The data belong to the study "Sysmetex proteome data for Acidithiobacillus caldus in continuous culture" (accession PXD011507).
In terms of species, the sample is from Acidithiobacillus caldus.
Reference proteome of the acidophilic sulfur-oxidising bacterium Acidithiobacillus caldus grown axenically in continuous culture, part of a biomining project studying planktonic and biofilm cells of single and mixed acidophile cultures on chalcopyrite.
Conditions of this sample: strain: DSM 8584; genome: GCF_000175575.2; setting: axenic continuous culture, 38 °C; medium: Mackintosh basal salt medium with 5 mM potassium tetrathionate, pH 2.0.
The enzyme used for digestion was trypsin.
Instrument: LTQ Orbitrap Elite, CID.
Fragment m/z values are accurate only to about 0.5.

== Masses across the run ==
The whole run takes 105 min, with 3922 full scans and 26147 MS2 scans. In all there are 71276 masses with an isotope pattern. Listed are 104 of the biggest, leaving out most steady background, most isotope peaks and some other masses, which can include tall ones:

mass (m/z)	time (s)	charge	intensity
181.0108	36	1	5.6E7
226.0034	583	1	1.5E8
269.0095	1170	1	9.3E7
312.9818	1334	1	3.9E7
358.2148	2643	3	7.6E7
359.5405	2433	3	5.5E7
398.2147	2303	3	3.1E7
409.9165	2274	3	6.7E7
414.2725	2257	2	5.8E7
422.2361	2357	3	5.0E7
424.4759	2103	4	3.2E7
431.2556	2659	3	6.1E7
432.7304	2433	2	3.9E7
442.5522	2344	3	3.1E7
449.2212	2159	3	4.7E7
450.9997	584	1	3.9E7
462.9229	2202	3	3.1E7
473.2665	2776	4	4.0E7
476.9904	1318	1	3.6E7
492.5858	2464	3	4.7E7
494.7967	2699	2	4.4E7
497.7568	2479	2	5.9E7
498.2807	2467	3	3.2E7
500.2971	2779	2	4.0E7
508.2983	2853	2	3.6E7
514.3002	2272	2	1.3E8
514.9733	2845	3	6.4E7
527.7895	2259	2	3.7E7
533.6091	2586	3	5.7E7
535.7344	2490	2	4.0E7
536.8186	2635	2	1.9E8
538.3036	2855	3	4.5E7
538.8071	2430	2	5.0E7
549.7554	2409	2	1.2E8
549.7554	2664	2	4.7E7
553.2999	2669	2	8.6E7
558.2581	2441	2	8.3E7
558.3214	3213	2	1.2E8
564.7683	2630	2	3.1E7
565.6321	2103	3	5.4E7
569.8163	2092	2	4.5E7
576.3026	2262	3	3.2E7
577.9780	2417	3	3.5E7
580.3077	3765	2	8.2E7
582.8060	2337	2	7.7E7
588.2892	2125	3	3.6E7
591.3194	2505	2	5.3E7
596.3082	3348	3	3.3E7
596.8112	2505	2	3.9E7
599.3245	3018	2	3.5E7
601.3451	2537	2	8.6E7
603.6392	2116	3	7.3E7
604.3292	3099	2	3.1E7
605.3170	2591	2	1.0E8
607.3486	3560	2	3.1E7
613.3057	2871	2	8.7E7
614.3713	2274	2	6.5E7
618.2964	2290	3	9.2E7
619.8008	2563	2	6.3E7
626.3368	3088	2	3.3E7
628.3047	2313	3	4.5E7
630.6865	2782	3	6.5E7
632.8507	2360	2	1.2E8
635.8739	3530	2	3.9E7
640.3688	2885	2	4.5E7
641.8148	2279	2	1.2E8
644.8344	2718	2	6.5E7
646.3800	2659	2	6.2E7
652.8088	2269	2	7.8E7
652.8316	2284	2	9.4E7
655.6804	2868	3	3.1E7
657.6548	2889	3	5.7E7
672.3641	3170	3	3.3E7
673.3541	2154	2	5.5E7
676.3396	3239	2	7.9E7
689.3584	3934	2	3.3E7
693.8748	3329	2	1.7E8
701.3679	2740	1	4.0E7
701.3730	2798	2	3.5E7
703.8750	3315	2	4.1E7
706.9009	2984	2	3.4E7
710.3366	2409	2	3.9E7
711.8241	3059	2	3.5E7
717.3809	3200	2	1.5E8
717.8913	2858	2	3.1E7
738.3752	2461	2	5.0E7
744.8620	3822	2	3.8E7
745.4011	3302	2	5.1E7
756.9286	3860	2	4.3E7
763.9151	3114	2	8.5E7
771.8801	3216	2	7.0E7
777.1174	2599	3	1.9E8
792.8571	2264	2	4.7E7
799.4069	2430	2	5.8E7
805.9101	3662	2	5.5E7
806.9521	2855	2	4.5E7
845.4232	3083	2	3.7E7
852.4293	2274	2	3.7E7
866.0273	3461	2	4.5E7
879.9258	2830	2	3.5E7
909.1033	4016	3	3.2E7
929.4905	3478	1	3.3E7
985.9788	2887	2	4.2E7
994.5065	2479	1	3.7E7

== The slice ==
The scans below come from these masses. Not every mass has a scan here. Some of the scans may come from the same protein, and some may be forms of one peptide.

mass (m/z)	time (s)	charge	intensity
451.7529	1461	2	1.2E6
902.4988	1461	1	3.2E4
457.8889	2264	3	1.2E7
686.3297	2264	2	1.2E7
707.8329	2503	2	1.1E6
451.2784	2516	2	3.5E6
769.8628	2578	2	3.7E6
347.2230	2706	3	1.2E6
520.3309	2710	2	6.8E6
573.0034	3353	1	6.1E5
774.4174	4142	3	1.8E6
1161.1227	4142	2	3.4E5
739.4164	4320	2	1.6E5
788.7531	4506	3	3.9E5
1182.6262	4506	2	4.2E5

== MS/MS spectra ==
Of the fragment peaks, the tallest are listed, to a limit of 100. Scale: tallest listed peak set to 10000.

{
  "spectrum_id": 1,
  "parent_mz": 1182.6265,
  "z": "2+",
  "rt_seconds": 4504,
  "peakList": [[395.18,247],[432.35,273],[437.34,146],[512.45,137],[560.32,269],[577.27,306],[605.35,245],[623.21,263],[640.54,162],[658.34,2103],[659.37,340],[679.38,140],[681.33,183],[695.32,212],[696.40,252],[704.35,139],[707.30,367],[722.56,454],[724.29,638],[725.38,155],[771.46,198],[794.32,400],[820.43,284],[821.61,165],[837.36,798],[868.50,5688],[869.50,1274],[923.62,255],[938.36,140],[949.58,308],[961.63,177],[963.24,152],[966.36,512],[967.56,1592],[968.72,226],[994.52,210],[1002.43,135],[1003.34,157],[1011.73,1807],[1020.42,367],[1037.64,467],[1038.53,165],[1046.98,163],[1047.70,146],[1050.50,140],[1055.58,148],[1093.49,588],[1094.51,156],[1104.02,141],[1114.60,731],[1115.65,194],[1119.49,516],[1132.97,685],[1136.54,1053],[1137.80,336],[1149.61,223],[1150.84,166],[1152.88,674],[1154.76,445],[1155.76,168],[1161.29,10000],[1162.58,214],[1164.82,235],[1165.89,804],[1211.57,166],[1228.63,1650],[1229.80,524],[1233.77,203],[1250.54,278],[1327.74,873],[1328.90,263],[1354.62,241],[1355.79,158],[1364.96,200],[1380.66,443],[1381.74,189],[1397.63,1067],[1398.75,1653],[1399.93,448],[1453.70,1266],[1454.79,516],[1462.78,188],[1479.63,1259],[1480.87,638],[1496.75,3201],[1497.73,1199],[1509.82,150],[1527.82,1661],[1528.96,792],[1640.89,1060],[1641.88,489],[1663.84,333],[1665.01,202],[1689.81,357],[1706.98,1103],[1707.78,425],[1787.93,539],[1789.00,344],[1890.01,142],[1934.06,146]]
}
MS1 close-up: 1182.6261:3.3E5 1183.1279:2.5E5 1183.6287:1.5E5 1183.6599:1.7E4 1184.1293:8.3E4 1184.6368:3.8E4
Fragment assignments:
- y4, 432.35
- y6 +PE, 658.34
- y7 +L, 771.46
- y8 +P, 868.50
- y9 +V, 967.56
- y10 +F, 1114.60
- y11 +N, 1228.63
- y12 +V, 1327.74
- y13 +A, 1398.75
- y14 +E, 1527.82
- y15 +I, 1640.89
- y16 +F, 1787.93
- y18 2+ +PH, 1011.73
- b6, 577.27
- b7 +F, 724.29
- b8 +I, 837.36
- b9 +E, 966.36
- b11 +AV, 1136.54
- b12 +N, 1250.54
- b13 +F, 1397.63
- b14 +V, 1496.75
- b16 +PL, 1706.98
- y9-H2O, 949.58
- b7-NH3, 707.30
- b8-NH3, 820.43
- b10-NH3, 1020.42
- b11-NH3, 1119.49
- b13-NH3, 1380.66
- b14-NH3, 1479.63
- b16-NH3, 1689.81
- a7, 696.40
- y6 13C, 659.37
- b7 13C, 725.38
- b8-NH3 13C, 821.61
- y8 13C, 869.50
- y9 13C, 968.72
- y10 13C, 1115.65
- y11 13C, 1229.80
- y12 13C, 1328.90
- y13 13C, 1399.93
- b14 13C, 1497.73
- y14 13C, 1528.96
- y15 13C, 1641.88
- b16 13C, 1707.78
- y16 13C, 1789.00
Potential peptides:
1. [+43.0058]-GGNAPHFIEAVNFVPLPESVVK, 85%

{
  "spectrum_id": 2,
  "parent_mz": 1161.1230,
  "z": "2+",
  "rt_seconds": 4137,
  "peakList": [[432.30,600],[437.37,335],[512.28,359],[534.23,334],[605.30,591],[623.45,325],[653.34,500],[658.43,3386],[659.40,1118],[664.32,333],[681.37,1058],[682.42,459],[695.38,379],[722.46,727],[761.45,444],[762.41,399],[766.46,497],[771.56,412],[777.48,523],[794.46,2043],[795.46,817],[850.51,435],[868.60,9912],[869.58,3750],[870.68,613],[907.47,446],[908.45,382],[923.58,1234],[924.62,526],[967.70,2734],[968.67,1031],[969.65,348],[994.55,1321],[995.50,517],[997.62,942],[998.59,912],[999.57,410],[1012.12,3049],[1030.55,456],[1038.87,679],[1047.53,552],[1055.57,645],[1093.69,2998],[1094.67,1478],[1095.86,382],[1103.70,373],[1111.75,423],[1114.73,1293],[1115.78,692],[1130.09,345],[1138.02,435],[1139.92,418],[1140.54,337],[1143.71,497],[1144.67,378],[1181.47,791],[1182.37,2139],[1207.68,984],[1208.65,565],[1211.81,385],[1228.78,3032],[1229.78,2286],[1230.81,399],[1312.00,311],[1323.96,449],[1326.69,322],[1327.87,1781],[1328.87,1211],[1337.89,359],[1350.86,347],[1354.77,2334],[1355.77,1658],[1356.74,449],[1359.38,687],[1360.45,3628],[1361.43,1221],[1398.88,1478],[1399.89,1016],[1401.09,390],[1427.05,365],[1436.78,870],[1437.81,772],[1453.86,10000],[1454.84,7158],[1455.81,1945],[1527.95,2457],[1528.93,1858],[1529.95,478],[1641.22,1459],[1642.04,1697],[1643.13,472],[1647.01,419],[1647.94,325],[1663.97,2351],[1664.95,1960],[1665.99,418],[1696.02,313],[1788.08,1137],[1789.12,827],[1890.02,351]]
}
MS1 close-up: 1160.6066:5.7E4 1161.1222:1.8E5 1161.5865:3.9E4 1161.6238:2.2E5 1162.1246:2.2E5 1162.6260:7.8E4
Relative to scan 1, this peptide measures about 43.01 Da lighter. Recurring here: that scan's y9, y10, y11, y12, y13, y14, y15 and y16. Shifted by that mass: scan 1's b6 to 534.23, b7 to 681.37, b8 to 794.46, b9 to 923.58, b11 to 1093.69.
Fragment assignments:
- y4, 432.30
- y6 +PE, 658.43
- y7 +L, 771.56
- y8 +P, 868.60
- y9 +V, 967.70
- y10 +F, 1114.73
- y11 +N, 1228.78
- y12 +V, 1327.87
- y13 +A, 1398.88
- y14 +E, 1527.95
- y15 +I, 1641.22
- y16 +F, 1788.08
- b6, 534.23
- b7 +F, 681.37
- b8 +I, 794.46
- b9 +E, 923.58
- b10 +A, 994.55
- b11 +V, 1093.69
- b12 +N, 1207.68
- b13 +F, 1354.77
- b14 +V, 1453.86
- b16 +PL, 1663.97
- b18 +PE, 1890.02
- y11-NH3, 1211.81
- b7-NH3, 664.32
- b8-NH3, 777.48
- b14-NH3, 1436.78
- b16-NH3, 1647.01
- a7, 653.34
- a8, 766.46
- y6 13C, 659.40
- b7 13C, 682.42
- b8 13C, 795.46
- y8 13C, 869.58
- b9 13C, 924.62
- y9 13C, 968.67
- b10 13C, 995.50
- b11 13C, 1094.67
- y10 13C, 1115.78
- b12 13C, 1208.65
- y11 13C, 1229.78
- y12 13C, 1328.87
- b13 13C, 1355.77
- y13 13C, 1399.89
- b14-NH3 13C, 1437.81
- b14 13C, 1454.84
- y14 13C, 1528.93
- y15 13C, 1642.04
- b16-NH3 13C, 1647.94
- b16 13C, 1664.95
- y16 13C, 1789.12
Potential peptides:
1. GGNAPHFIEAVNFVPLPESVVK, 99%

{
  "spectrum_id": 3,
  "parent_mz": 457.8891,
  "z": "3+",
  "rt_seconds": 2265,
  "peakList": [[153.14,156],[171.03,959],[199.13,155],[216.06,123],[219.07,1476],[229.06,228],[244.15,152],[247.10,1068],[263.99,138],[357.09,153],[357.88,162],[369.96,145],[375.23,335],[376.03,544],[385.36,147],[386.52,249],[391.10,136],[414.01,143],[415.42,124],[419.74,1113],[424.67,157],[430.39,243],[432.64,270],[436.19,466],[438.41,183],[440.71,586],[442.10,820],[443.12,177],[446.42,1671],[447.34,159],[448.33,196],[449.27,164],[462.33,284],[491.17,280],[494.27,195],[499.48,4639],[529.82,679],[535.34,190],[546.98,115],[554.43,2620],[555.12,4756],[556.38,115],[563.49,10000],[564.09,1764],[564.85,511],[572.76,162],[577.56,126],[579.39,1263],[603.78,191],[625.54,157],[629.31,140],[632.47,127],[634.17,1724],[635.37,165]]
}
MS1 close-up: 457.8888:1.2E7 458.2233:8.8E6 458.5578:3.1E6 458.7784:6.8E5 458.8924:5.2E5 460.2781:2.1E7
Fragment assignments:
- y4, 462.33
- y8 2+, 442.10
- y9 2+ +N, 499.48
- y10 2+ +Q, 563.49
- y11 3+ +M, 419.74
- b2 +DM, 247.10
- b3 +Q, 375.23
- b2-H2O, 229.06
- a2, 219.07
Potential peptides:
1. DMQNNHGIAFPK, 99%

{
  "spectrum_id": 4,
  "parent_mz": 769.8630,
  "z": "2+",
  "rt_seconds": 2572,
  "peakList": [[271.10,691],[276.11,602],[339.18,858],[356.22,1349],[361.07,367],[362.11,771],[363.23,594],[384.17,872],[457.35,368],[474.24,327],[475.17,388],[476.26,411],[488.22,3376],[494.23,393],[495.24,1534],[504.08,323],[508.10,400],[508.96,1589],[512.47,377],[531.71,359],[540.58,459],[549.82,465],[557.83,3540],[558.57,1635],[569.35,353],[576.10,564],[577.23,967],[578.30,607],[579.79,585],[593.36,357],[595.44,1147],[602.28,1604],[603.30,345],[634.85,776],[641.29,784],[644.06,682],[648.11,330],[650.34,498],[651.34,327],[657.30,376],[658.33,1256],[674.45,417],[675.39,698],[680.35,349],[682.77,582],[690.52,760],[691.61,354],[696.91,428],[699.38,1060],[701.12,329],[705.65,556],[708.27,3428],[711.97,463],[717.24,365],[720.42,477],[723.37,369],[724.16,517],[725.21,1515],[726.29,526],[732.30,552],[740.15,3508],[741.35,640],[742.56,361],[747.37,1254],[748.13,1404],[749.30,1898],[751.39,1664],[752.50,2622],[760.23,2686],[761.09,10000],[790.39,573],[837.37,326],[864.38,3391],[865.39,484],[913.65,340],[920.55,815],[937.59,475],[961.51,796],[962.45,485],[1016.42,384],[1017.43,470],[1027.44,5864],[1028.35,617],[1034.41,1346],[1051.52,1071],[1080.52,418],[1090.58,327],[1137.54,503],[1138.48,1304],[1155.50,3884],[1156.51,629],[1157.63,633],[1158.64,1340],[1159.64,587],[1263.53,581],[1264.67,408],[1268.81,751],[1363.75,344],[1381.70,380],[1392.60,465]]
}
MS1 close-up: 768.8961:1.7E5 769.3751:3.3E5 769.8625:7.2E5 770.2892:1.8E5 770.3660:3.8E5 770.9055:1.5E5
Fragment assignments:
- y2 +EK, 276.11
- y4 +PD, 488.22
- y5 +N, 602.28
- y6 +F, 749.30
- y7 +D, 864.38
- y8 +Y, 1027.44
- y9 +Q, 1155.50
- b3 +VGN, 271.10
- b4 +I, 384.17
- b6 +QY, 675.39
- b7 +D, 790.39
- b8 +F, 937.59
- b9 +N, 1051.52
- b11 +PD, 1263.53
- b12 +E, 1392.60
- y6-NH3, 732.30
- y9-H2O, 1137.54
- y9-NH3, 1138.48
- b5-H2O, 494.23
- b5-NH3, 495.24
- b6-H2O, 657.30
- b6-NH3, 658.33
- b9-NH3, 1034.41
- a4, 356.22
- precursor-H2O 2+, 761.09
- y5 13C, 603.30
- y7 13C, 865.39
- y8 13C, 1028.35
- y9 13C, 1156.51
- b11 13C, 1264.67
Potential peptides:
1. VGNIQYDFNPDEK, 99%

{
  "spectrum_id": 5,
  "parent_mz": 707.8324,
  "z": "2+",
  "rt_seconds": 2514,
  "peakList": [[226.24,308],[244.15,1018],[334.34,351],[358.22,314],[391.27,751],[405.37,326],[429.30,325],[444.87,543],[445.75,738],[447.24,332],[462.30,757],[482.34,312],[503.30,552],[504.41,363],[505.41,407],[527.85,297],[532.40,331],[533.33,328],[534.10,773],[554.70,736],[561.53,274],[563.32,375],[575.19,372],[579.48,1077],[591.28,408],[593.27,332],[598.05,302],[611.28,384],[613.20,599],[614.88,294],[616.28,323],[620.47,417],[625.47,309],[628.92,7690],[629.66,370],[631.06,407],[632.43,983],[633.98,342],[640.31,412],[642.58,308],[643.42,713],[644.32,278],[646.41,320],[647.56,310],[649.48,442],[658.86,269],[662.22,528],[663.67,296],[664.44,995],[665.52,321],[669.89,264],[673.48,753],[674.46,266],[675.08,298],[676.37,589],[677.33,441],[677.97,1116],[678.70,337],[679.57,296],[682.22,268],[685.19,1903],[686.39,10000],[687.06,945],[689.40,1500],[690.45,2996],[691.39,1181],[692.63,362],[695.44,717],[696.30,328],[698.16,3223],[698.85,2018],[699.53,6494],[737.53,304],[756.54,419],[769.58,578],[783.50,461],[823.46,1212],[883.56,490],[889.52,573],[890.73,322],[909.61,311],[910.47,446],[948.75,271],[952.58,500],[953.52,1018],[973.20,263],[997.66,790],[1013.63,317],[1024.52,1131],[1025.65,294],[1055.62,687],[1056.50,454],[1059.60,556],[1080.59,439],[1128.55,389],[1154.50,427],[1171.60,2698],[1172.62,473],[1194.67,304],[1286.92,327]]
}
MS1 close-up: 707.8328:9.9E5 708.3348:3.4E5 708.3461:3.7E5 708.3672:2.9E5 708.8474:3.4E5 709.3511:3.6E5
Fragment assignments:
- y2 +PK, 244.15
- y3 +F, 391.27
- y4 +A, 462.30
- y6 +GI, 632.43
- y7 +H, 769.58
- y8 +N, 883.56
- y9 +N, 997.66
- y11 2+ +MQ, 628.92
- b5, 646.41
- b6 +H, 783.50
- b8 +GI, 953.52
- b9 +A, 1024.52
- b10 +F, 1171.60
- y2-H2O, 226.24
- b7-NH3, 823.46
- b10-NH3, 1154.50
- precursor-H2O 2+, 698.85
- b9 13C, 1025.65
- b10 13C, 1172.62
Potential peptides:
1. [+43.0058]-DMQNNHGIAFPK, 80%

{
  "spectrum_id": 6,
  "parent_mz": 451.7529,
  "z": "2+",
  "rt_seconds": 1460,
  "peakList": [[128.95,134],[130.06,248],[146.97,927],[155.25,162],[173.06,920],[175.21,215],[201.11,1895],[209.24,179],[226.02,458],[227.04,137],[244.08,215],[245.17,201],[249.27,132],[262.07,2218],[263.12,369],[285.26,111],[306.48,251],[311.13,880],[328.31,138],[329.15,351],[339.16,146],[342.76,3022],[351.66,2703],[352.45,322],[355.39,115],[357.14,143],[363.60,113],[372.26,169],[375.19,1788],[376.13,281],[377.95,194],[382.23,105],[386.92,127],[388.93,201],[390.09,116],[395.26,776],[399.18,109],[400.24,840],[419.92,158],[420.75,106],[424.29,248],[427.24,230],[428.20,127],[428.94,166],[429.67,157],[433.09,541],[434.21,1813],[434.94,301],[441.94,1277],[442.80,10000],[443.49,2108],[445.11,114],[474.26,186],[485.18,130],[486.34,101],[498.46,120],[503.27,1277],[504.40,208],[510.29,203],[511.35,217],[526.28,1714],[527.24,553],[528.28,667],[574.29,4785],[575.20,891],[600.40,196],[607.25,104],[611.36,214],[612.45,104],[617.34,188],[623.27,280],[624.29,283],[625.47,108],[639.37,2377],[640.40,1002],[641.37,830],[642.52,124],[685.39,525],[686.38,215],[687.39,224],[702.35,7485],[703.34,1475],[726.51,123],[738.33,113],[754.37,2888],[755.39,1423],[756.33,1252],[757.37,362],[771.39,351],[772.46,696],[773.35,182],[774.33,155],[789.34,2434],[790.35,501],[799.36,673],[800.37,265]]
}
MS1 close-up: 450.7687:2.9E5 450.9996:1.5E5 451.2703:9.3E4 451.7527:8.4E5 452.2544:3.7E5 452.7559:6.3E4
Fragment assignments:
- y1 +K, 146.97
- y2 +D, 262.07
- y3 +I, 375.19
- y4 +Q, 503.27
- y5 +A, 574.29
- y6 +Q, 702.35
- y6 2+, 351.66
- y7 +S, 789.34
- y7 2+, 395.26
- b2 +LS, 201.11
- b3 +Q, 329.15
- b4 +A, 400.24
- b5 +Q, 528.28
- b6 +I, 641.37
- y1-NH3, 130.06
- y2-H2O, 244.08
- y6-NH3, 685.39
- y6-H2O 2+, 342.76
- y7-H2O, 771.39
- b3-H2O, 311.13
- b5-H2O, 510.29
- b6-H2O, 623.27
- b6-NH3, 624.29
- a2, 173.06
- precursor-H2O 2+, 442.80
- y3 13C, 376.13
- y4 13C, 504.40
- y5 13C, 575.20
- b6-NH3 13C, 625.47
- b6 13C, 642.52
- y6-NH3 13C, 686.38
- y6 13C, 703.34
- y7 13C, 790.35
Potential peptides:
1. LSQAQIDK, 99%

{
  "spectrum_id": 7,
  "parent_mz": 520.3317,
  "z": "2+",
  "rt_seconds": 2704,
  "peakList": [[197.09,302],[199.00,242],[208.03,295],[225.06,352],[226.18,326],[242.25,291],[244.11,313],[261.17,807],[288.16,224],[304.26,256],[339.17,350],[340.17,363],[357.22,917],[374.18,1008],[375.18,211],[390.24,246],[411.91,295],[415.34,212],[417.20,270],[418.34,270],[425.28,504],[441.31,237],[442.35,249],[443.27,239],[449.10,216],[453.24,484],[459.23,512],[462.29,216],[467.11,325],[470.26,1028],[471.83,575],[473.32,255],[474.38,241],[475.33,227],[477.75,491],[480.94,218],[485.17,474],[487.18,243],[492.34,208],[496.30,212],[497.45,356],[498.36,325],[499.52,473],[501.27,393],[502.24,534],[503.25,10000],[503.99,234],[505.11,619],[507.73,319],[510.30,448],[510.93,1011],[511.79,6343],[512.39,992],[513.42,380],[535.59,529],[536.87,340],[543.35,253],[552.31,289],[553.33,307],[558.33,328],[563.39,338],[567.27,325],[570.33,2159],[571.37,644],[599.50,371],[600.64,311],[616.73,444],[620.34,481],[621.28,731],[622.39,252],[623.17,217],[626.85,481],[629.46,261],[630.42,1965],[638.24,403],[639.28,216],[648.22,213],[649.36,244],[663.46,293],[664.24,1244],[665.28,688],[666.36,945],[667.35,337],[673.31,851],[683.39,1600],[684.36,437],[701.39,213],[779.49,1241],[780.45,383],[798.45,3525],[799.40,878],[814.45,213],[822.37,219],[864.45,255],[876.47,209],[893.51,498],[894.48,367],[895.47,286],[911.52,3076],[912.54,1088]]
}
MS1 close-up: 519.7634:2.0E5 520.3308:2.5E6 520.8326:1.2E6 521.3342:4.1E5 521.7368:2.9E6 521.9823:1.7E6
Fragment assignments:
- y2 +NK, 261.17
- y3 +L, 374.18
- y4 +V, 473.32
- y5 +P, 570.33
- y6 +L, 683.39
- y7 +D, 798.45
- y8 +L, 911.52
- b2 +KL, 242.25
- b3 +D, 357.22
- b4 +L, 470.26
- b5 +P, 567.27
- b6 +V, 666.36
- b7 +L, 779.49
- y2-NH3, 244.11
- y5-NH3, 553.33
- b2-NH3, 225.06
- b3-H2O, 339.17
- b3-NH3, 340.17
- b4-NH3, 453.24
- b6-NH3, 649.36
- b8-NH3, 876.47
- y3 13C, 375.18
- y5 13C, 571.37
- b6 13C, 667.35
- y6 13C, 684.36
- y7 13C, 799.40
- y8 13C, 912.54
Potential peptides:
1. KLDLPVLNK, 99%

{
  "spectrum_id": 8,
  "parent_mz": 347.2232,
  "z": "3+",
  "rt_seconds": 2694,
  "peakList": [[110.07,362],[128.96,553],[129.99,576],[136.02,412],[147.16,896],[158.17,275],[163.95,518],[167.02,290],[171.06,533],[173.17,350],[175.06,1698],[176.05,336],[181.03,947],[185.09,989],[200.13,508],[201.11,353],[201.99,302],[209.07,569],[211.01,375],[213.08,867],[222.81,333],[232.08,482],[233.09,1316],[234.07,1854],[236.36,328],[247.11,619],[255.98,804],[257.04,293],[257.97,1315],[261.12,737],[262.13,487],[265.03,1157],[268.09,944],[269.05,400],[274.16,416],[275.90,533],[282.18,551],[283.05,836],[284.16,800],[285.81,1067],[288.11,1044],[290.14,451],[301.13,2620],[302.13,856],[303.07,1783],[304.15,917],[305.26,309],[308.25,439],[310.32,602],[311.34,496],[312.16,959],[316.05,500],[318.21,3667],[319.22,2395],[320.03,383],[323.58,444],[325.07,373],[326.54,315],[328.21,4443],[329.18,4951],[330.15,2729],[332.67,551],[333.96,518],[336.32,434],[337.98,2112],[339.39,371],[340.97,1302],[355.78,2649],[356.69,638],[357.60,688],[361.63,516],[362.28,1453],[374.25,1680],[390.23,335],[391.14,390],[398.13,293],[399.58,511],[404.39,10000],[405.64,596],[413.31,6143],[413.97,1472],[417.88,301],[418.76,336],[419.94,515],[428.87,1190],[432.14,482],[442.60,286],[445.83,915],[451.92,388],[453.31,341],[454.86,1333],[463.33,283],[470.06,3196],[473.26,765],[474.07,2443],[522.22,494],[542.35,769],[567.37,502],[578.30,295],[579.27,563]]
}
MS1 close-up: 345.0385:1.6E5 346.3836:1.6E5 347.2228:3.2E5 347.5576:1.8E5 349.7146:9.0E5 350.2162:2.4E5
The same neutral mass as scan 7, in a different charge state and at about the same time. Shared peaks include that scan's b4, b5, y2, y3 and y4.
Fragment assignments:
- y1 +K, 147.16
- y2 +N, 261.12
- y3 +L, 374.25
- y4 +V, 473.26
- y5 2+ +P, 285.81
- b4, 470.06
- b5 +P, 567.37
- a3, 329.18
Potential peptides:
1. KLDLPVLNK, 95%

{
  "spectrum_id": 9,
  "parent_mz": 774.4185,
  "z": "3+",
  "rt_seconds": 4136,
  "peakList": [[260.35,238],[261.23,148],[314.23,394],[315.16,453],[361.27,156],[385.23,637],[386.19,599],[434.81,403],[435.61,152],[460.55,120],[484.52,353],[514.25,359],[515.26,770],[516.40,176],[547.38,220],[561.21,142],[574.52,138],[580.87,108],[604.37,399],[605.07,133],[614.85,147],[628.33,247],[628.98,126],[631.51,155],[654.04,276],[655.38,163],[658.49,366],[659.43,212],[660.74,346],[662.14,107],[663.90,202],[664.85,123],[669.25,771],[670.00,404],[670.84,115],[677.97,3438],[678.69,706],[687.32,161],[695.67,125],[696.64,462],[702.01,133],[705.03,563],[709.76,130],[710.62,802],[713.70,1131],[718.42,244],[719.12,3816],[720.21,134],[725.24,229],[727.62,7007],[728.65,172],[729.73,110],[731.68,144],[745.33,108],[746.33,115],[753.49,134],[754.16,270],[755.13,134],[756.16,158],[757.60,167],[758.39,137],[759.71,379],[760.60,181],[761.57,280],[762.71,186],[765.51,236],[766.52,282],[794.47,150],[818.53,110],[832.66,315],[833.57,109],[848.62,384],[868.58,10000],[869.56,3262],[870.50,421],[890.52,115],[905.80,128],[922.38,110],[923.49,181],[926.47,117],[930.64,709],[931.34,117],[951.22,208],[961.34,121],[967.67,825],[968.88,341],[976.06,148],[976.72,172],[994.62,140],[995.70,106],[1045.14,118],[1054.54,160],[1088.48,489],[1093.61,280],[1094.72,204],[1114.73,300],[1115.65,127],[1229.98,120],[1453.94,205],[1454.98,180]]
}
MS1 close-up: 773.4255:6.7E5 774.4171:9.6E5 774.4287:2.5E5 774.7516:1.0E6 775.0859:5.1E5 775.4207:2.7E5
The same neutral mass as scan 2, at another charge and at about the same time. Recurring here: that scan's b11, y6, y8, y9 and y10.
Fragment assignments:
- y6, 658.49
- y8 +PL, 868.58
- y8 2+, 434.81
- y9 +V, 967.67
- y9 2+, 484.52
- y10 +F, 1114.73
- b11, 1093.61
- b11 2+, 547.38
- b12 2+ +N, 604.37
- b13 2+ +F, 677.97
- b14 2+ +V, 727.62
- b16 2+ +PL, 832.66
- b14-H2O 2+, 718.42
- y8 13C, 869.56
- b11 13C, 1094.72
- y10 13C, 1115.65
Potential peptides:
1. GGNAPHFIEAVNFVPLPESVVK, 99%

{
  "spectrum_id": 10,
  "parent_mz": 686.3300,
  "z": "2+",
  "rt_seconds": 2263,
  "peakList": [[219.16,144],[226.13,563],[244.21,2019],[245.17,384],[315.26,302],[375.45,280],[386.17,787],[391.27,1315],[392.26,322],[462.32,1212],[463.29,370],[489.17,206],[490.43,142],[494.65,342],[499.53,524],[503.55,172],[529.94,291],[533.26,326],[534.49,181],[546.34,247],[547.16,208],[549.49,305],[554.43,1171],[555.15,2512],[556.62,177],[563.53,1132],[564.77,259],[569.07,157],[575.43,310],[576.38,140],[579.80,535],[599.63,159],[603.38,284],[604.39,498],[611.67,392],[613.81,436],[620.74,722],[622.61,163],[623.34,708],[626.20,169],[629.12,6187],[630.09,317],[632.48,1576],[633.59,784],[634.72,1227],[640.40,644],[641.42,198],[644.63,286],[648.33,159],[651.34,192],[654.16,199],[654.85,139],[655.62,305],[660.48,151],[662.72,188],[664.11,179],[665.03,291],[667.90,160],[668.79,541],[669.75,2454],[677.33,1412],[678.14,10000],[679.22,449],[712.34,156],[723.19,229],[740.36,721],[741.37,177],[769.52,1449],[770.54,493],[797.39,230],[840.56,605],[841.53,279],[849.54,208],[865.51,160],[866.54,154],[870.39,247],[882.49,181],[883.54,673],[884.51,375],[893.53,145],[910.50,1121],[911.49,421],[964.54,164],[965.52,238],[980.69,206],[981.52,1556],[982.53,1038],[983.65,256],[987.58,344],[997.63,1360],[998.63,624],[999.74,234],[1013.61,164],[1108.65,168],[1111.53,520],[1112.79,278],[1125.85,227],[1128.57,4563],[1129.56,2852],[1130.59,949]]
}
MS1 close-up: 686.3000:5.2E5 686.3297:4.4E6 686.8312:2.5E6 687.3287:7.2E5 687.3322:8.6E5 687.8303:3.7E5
Fragment assignments:
- y2 +PK, 244.21
- y3 +F, 391.27
- y4 +A, 462.32
- y5 +I, 575.43
- y6 +G, 632.48
- y7 +H, 769.52
- y8 +N, 883.54
- y9 +N, 997.63
- y10 2+ +Q, 563.53
- y11 2+ +M, 629.12
- b4, 489.17
- b5 +N, 603.38
- b6 +H, 740.36
- b7 +G, 797.39
- b8 +I, 910.50
- b9 +A, 981.52
- b10 +F, 1128.57
- b10-NH3, 1111.53
- precursor-H2O 2+, 677.33
- y3 13C, 392.26
- y4 13C, 463.29
- y5 13C, 576.38
- y6 13C, 633.59
- b6 13C, 741.37
- y7 13C, 770.54
- y8 13C, 884.51
- b8 13C, 911.49
- b9 13C, 982.53
- y9 13C, 998.63
- b10 13C, 1129.56
Potential peptides:
1. DMQNNHGIAFPK, 99%

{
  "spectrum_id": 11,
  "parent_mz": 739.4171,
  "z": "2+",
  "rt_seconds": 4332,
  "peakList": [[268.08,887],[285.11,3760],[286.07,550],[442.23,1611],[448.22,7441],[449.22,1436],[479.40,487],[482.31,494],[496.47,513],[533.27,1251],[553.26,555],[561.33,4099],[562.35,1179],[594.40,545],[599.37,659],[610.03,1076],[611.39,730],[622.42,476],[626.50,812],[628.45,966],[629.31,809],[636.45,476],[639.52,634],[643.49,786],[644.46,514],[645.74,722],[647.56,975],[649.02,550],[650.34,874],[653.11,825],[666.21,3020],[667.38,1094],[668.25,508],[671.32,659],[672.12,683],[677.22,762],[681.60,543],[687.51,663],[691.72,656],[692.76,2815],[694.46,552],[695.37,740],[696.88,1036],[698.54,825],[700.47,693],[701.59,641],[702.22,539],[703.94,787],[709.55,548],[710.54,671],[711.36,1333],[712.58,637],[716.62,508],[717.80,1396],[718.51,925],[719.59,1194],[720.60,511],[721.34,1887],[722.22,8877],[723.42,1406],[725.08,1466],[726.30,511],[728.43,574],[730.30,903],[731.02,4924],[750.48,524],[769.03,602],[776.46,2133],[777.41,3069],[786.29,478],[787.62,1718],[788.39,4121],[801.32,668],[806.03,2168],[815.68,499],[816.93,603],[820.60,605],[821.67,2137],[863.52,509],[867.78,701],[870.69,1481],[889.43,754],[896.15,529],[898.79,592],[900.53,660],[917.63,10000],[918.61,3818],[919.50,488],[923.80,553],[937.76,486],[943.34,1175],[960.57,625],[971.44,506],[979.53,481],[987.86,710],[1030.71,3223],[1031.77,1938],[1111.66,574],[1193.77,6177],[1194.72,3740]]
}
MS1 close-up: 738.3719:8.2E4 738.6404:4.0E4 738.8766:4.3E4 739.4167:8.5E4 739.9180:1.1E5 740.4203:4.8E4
Fragment assignments:
- y6, 721.34
- y7 +V, 820.60
- y8 +P, 917.63
- y9 +L, 1030.71
- y10 +Y, 1193.77
- y11 2+ +H, 666.21
- b2 +FH, 285.11
- b3 +Y, 448.22
- b4 +L, 561.33
- b10 2+, 610.03
- y8-NH3, 900.53
- a4, 533.27
- precursor-H2O 2+, 730.30
- b3 13C, 449.22
- b4 13C, 562.35
- y8 13C, 918.61
- y9 13C, 1031.77
- y10 13C, 1194.72
Potential peptides:
1. FHYLPVFSNLIK, 99%

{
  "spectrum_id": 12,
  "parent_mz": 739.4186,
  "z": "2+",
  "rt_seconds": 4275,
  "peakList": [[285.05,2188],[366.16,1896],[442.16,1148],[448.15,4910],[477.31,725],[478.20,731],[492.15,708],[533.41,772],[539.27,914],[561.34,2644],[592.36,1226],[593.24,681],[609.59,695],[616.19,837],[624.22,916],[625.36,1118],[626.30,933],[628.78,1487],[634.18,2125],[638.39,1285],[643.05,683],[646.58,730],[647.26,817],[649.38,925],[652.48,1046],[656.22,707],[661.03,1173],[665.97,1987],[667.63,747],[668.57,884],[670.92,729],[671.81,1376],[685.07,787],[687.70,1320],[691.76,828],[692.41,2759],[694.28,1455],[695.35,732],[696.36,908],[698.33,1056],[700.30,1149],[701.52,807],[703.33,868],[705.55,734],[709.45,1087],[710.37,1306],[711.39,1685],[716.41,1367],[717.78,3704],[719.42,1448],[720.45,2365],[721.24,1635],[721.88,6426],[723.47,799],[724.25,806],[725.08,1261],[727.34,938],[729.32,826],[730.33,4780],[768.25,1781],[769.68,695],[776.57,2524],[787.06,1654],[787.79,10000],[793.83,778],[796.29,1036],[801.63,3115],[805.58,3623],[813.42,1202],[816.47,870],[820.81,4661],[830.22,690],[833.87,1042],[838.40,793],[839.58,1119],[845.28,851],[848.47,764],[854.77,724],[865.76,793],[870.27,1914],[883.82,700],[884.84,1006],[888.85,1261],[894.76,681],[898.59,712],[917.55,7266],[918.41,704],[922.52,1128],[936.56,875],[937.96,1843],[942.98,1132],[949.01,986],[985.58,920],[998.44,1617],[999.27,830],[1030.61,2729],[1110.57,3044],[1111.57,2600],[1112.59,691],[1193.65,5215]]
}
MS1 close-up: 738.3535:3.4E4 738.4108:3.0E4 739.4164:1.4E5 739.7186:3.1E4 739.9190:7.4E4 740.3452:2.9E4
Same precursor as scan 11. The peaks in common include that scan's b2, b3, b4, y7, y8, y9, y10 and y11 2+.
Fragment assignments:
- y7, 820.81
- y8 +P, 917.55
- y9 +L, 1030.61
- y10 +Y, 1193.65
- y11 2+ +H, 665.97
- b2 +FH, 285.05
- b3 +Y, 448.15
- b4 +L, 561.34
- a4, 533.41
- precursor-H2O 2+, 730.33
- y8 13C, 918.41
Potential peptides:
1. FHYLPVFSNLIK, 99%

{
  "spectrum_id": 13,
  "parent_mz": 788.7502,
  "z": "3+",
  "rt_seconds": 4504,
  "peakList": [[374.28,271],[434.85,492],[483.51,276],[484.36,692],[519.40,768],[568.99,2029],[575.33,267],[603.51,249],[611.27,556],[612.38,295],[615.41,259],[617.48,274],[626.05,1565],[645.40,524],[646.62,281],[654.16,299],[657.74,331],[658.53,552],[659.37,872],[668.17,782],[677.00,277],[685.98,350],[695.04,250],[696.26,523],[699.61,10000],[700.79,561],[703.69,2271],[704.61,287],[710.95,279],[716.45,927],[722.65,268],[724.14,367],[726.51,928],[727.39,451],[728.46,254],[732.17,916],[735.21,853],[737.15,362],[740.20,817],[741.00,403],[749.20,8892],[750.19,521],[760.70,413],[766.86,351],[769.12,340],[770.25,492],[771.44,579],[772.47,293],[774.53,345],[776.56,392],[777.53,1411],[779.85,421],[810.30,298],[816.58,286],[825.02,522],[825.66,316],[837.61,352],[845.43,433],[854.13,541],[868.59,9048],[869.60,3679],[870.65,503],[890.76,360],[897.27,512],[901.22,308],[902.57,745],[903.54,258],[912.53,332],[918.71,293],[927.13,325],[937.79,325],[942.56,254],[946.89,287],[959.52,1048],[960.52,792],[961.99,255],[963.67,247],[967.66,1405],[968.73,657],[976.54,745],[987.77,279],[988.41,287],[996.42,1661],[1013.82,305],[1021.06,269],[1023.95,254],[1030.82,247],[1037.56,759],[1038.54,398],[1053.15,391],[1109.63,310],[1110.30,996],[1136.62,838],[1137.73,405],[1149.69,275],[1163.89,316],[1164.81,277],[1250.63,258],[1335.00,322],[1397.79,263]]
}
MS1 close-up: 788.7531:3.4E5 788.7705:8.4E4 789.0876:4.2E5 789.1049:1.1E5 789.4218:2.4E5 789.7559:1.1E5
Same neutral mass as scan 1, in a different charge state and at about the same time. Recurring here: that scan's b8, b11, b12, b13, y6, y7, y8 and y9.
Fragment assignments:
- y6, 658.53
- y7 +L, 771.44
- y8 +P, 868.59
- y9 +V, 967.66
- b8, 837.61
- b10 +EA, 1037.56
- b11 +V, 1136.62
- b11 2+, 568.99
- b12 +N, 1250.63
- b12 2+, 626.05
- b13 +F, 1397.79
- b13 2+, 699.61
- b14 2+ +V, 749.20
- b14-H2O 2+, 740.20
- y7 13C, 772.47
- y8 13C, 869.60
- y9 13C, 968.73
- b10 13C, 1038.54
- b11 13C, 1137.73
Potential peptides:
1. [+43.0058]-GGNAPHFIEAVNFVPLPESVVK, 55%

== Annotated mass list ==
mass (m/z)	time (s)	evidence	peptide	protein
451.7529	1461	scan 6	LSQAQIDK	Phosphate-binding protein PstS (A0A1E7YL86)
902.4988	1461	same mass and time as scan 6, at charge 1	LSQAQIDK	Phosphate-binding protein PstS (A0A1E7YL86)
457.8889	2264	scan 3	DMQNNHGIAFPK	Thiosulfohydrolase SoxB (A0A1E7YLW4)
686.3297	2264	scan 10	DMQNNHGIAFPK	Thiosulfohydrolase SoxB (A0A1E7YLW4)
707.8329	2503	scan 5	[+43.0058]-DMQNNHGIAFPK (uncertain)	Thiosulfohydrolase SoxB (A0A1E7YLW4), if the peptide is right
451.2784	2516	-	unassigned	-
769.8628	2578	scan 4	VGNIQYDFNPDEK	Thiosulfohydrolase SoxB (A0A1E7YLW4)
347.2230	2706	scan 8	KLDLPVLNK	Thiosulfohydrolase SoxB (A0A1E7YLW4)
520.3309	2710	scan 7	KLDLPVLNK	Thiosulfohydrolase SoxB (A0A1E7YLW4)
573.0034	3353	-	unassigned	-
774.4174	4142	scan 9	GGNAPHFIEAVNFVPLPESVVK	Phosphate-binding protein PstS (A0A1E7YL86)
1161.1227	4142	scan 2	GGNAPHFIEAVNFVPLPESVVK	Phosphate-binding protein PstS (A0A1E7YL86)
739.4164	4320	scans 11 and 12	FHYLPVFSNLIK	Thiosulfohydrolase SoxB (A0A1E7YLW4)
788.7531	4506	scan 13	[+43.0058]-GGNAPHFIEAVNFVPLPESVVK (uncertain)	Phosphate-binding protein PstS (A0A1E7YL86), if the peptide is right
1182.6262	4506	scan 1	[+43.0058]-GGNAPHFIEAVNFVPLPESVVK	Phosphate-binding protein PstS (A0A1E7YL86)

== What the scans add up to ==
- Scans 1, 2, 6 and 9: 2 peptides of Phosphate-binding protein PstS (BAE27_10160, A0A1E7YL86). These scans cover residues 331-360 of its 362 residues. Scan 13 may belong here too.
- Scans 3, 4, 7, 8, 10, 11 and 12: 4 peptides of Thiosulfohydrolase SoxB (BAE27_09565, A0A1E7YLW4). These scans cover residues 345-356, 484-496 and 551-571 of its 575 residues. Scan 5 may belong here too.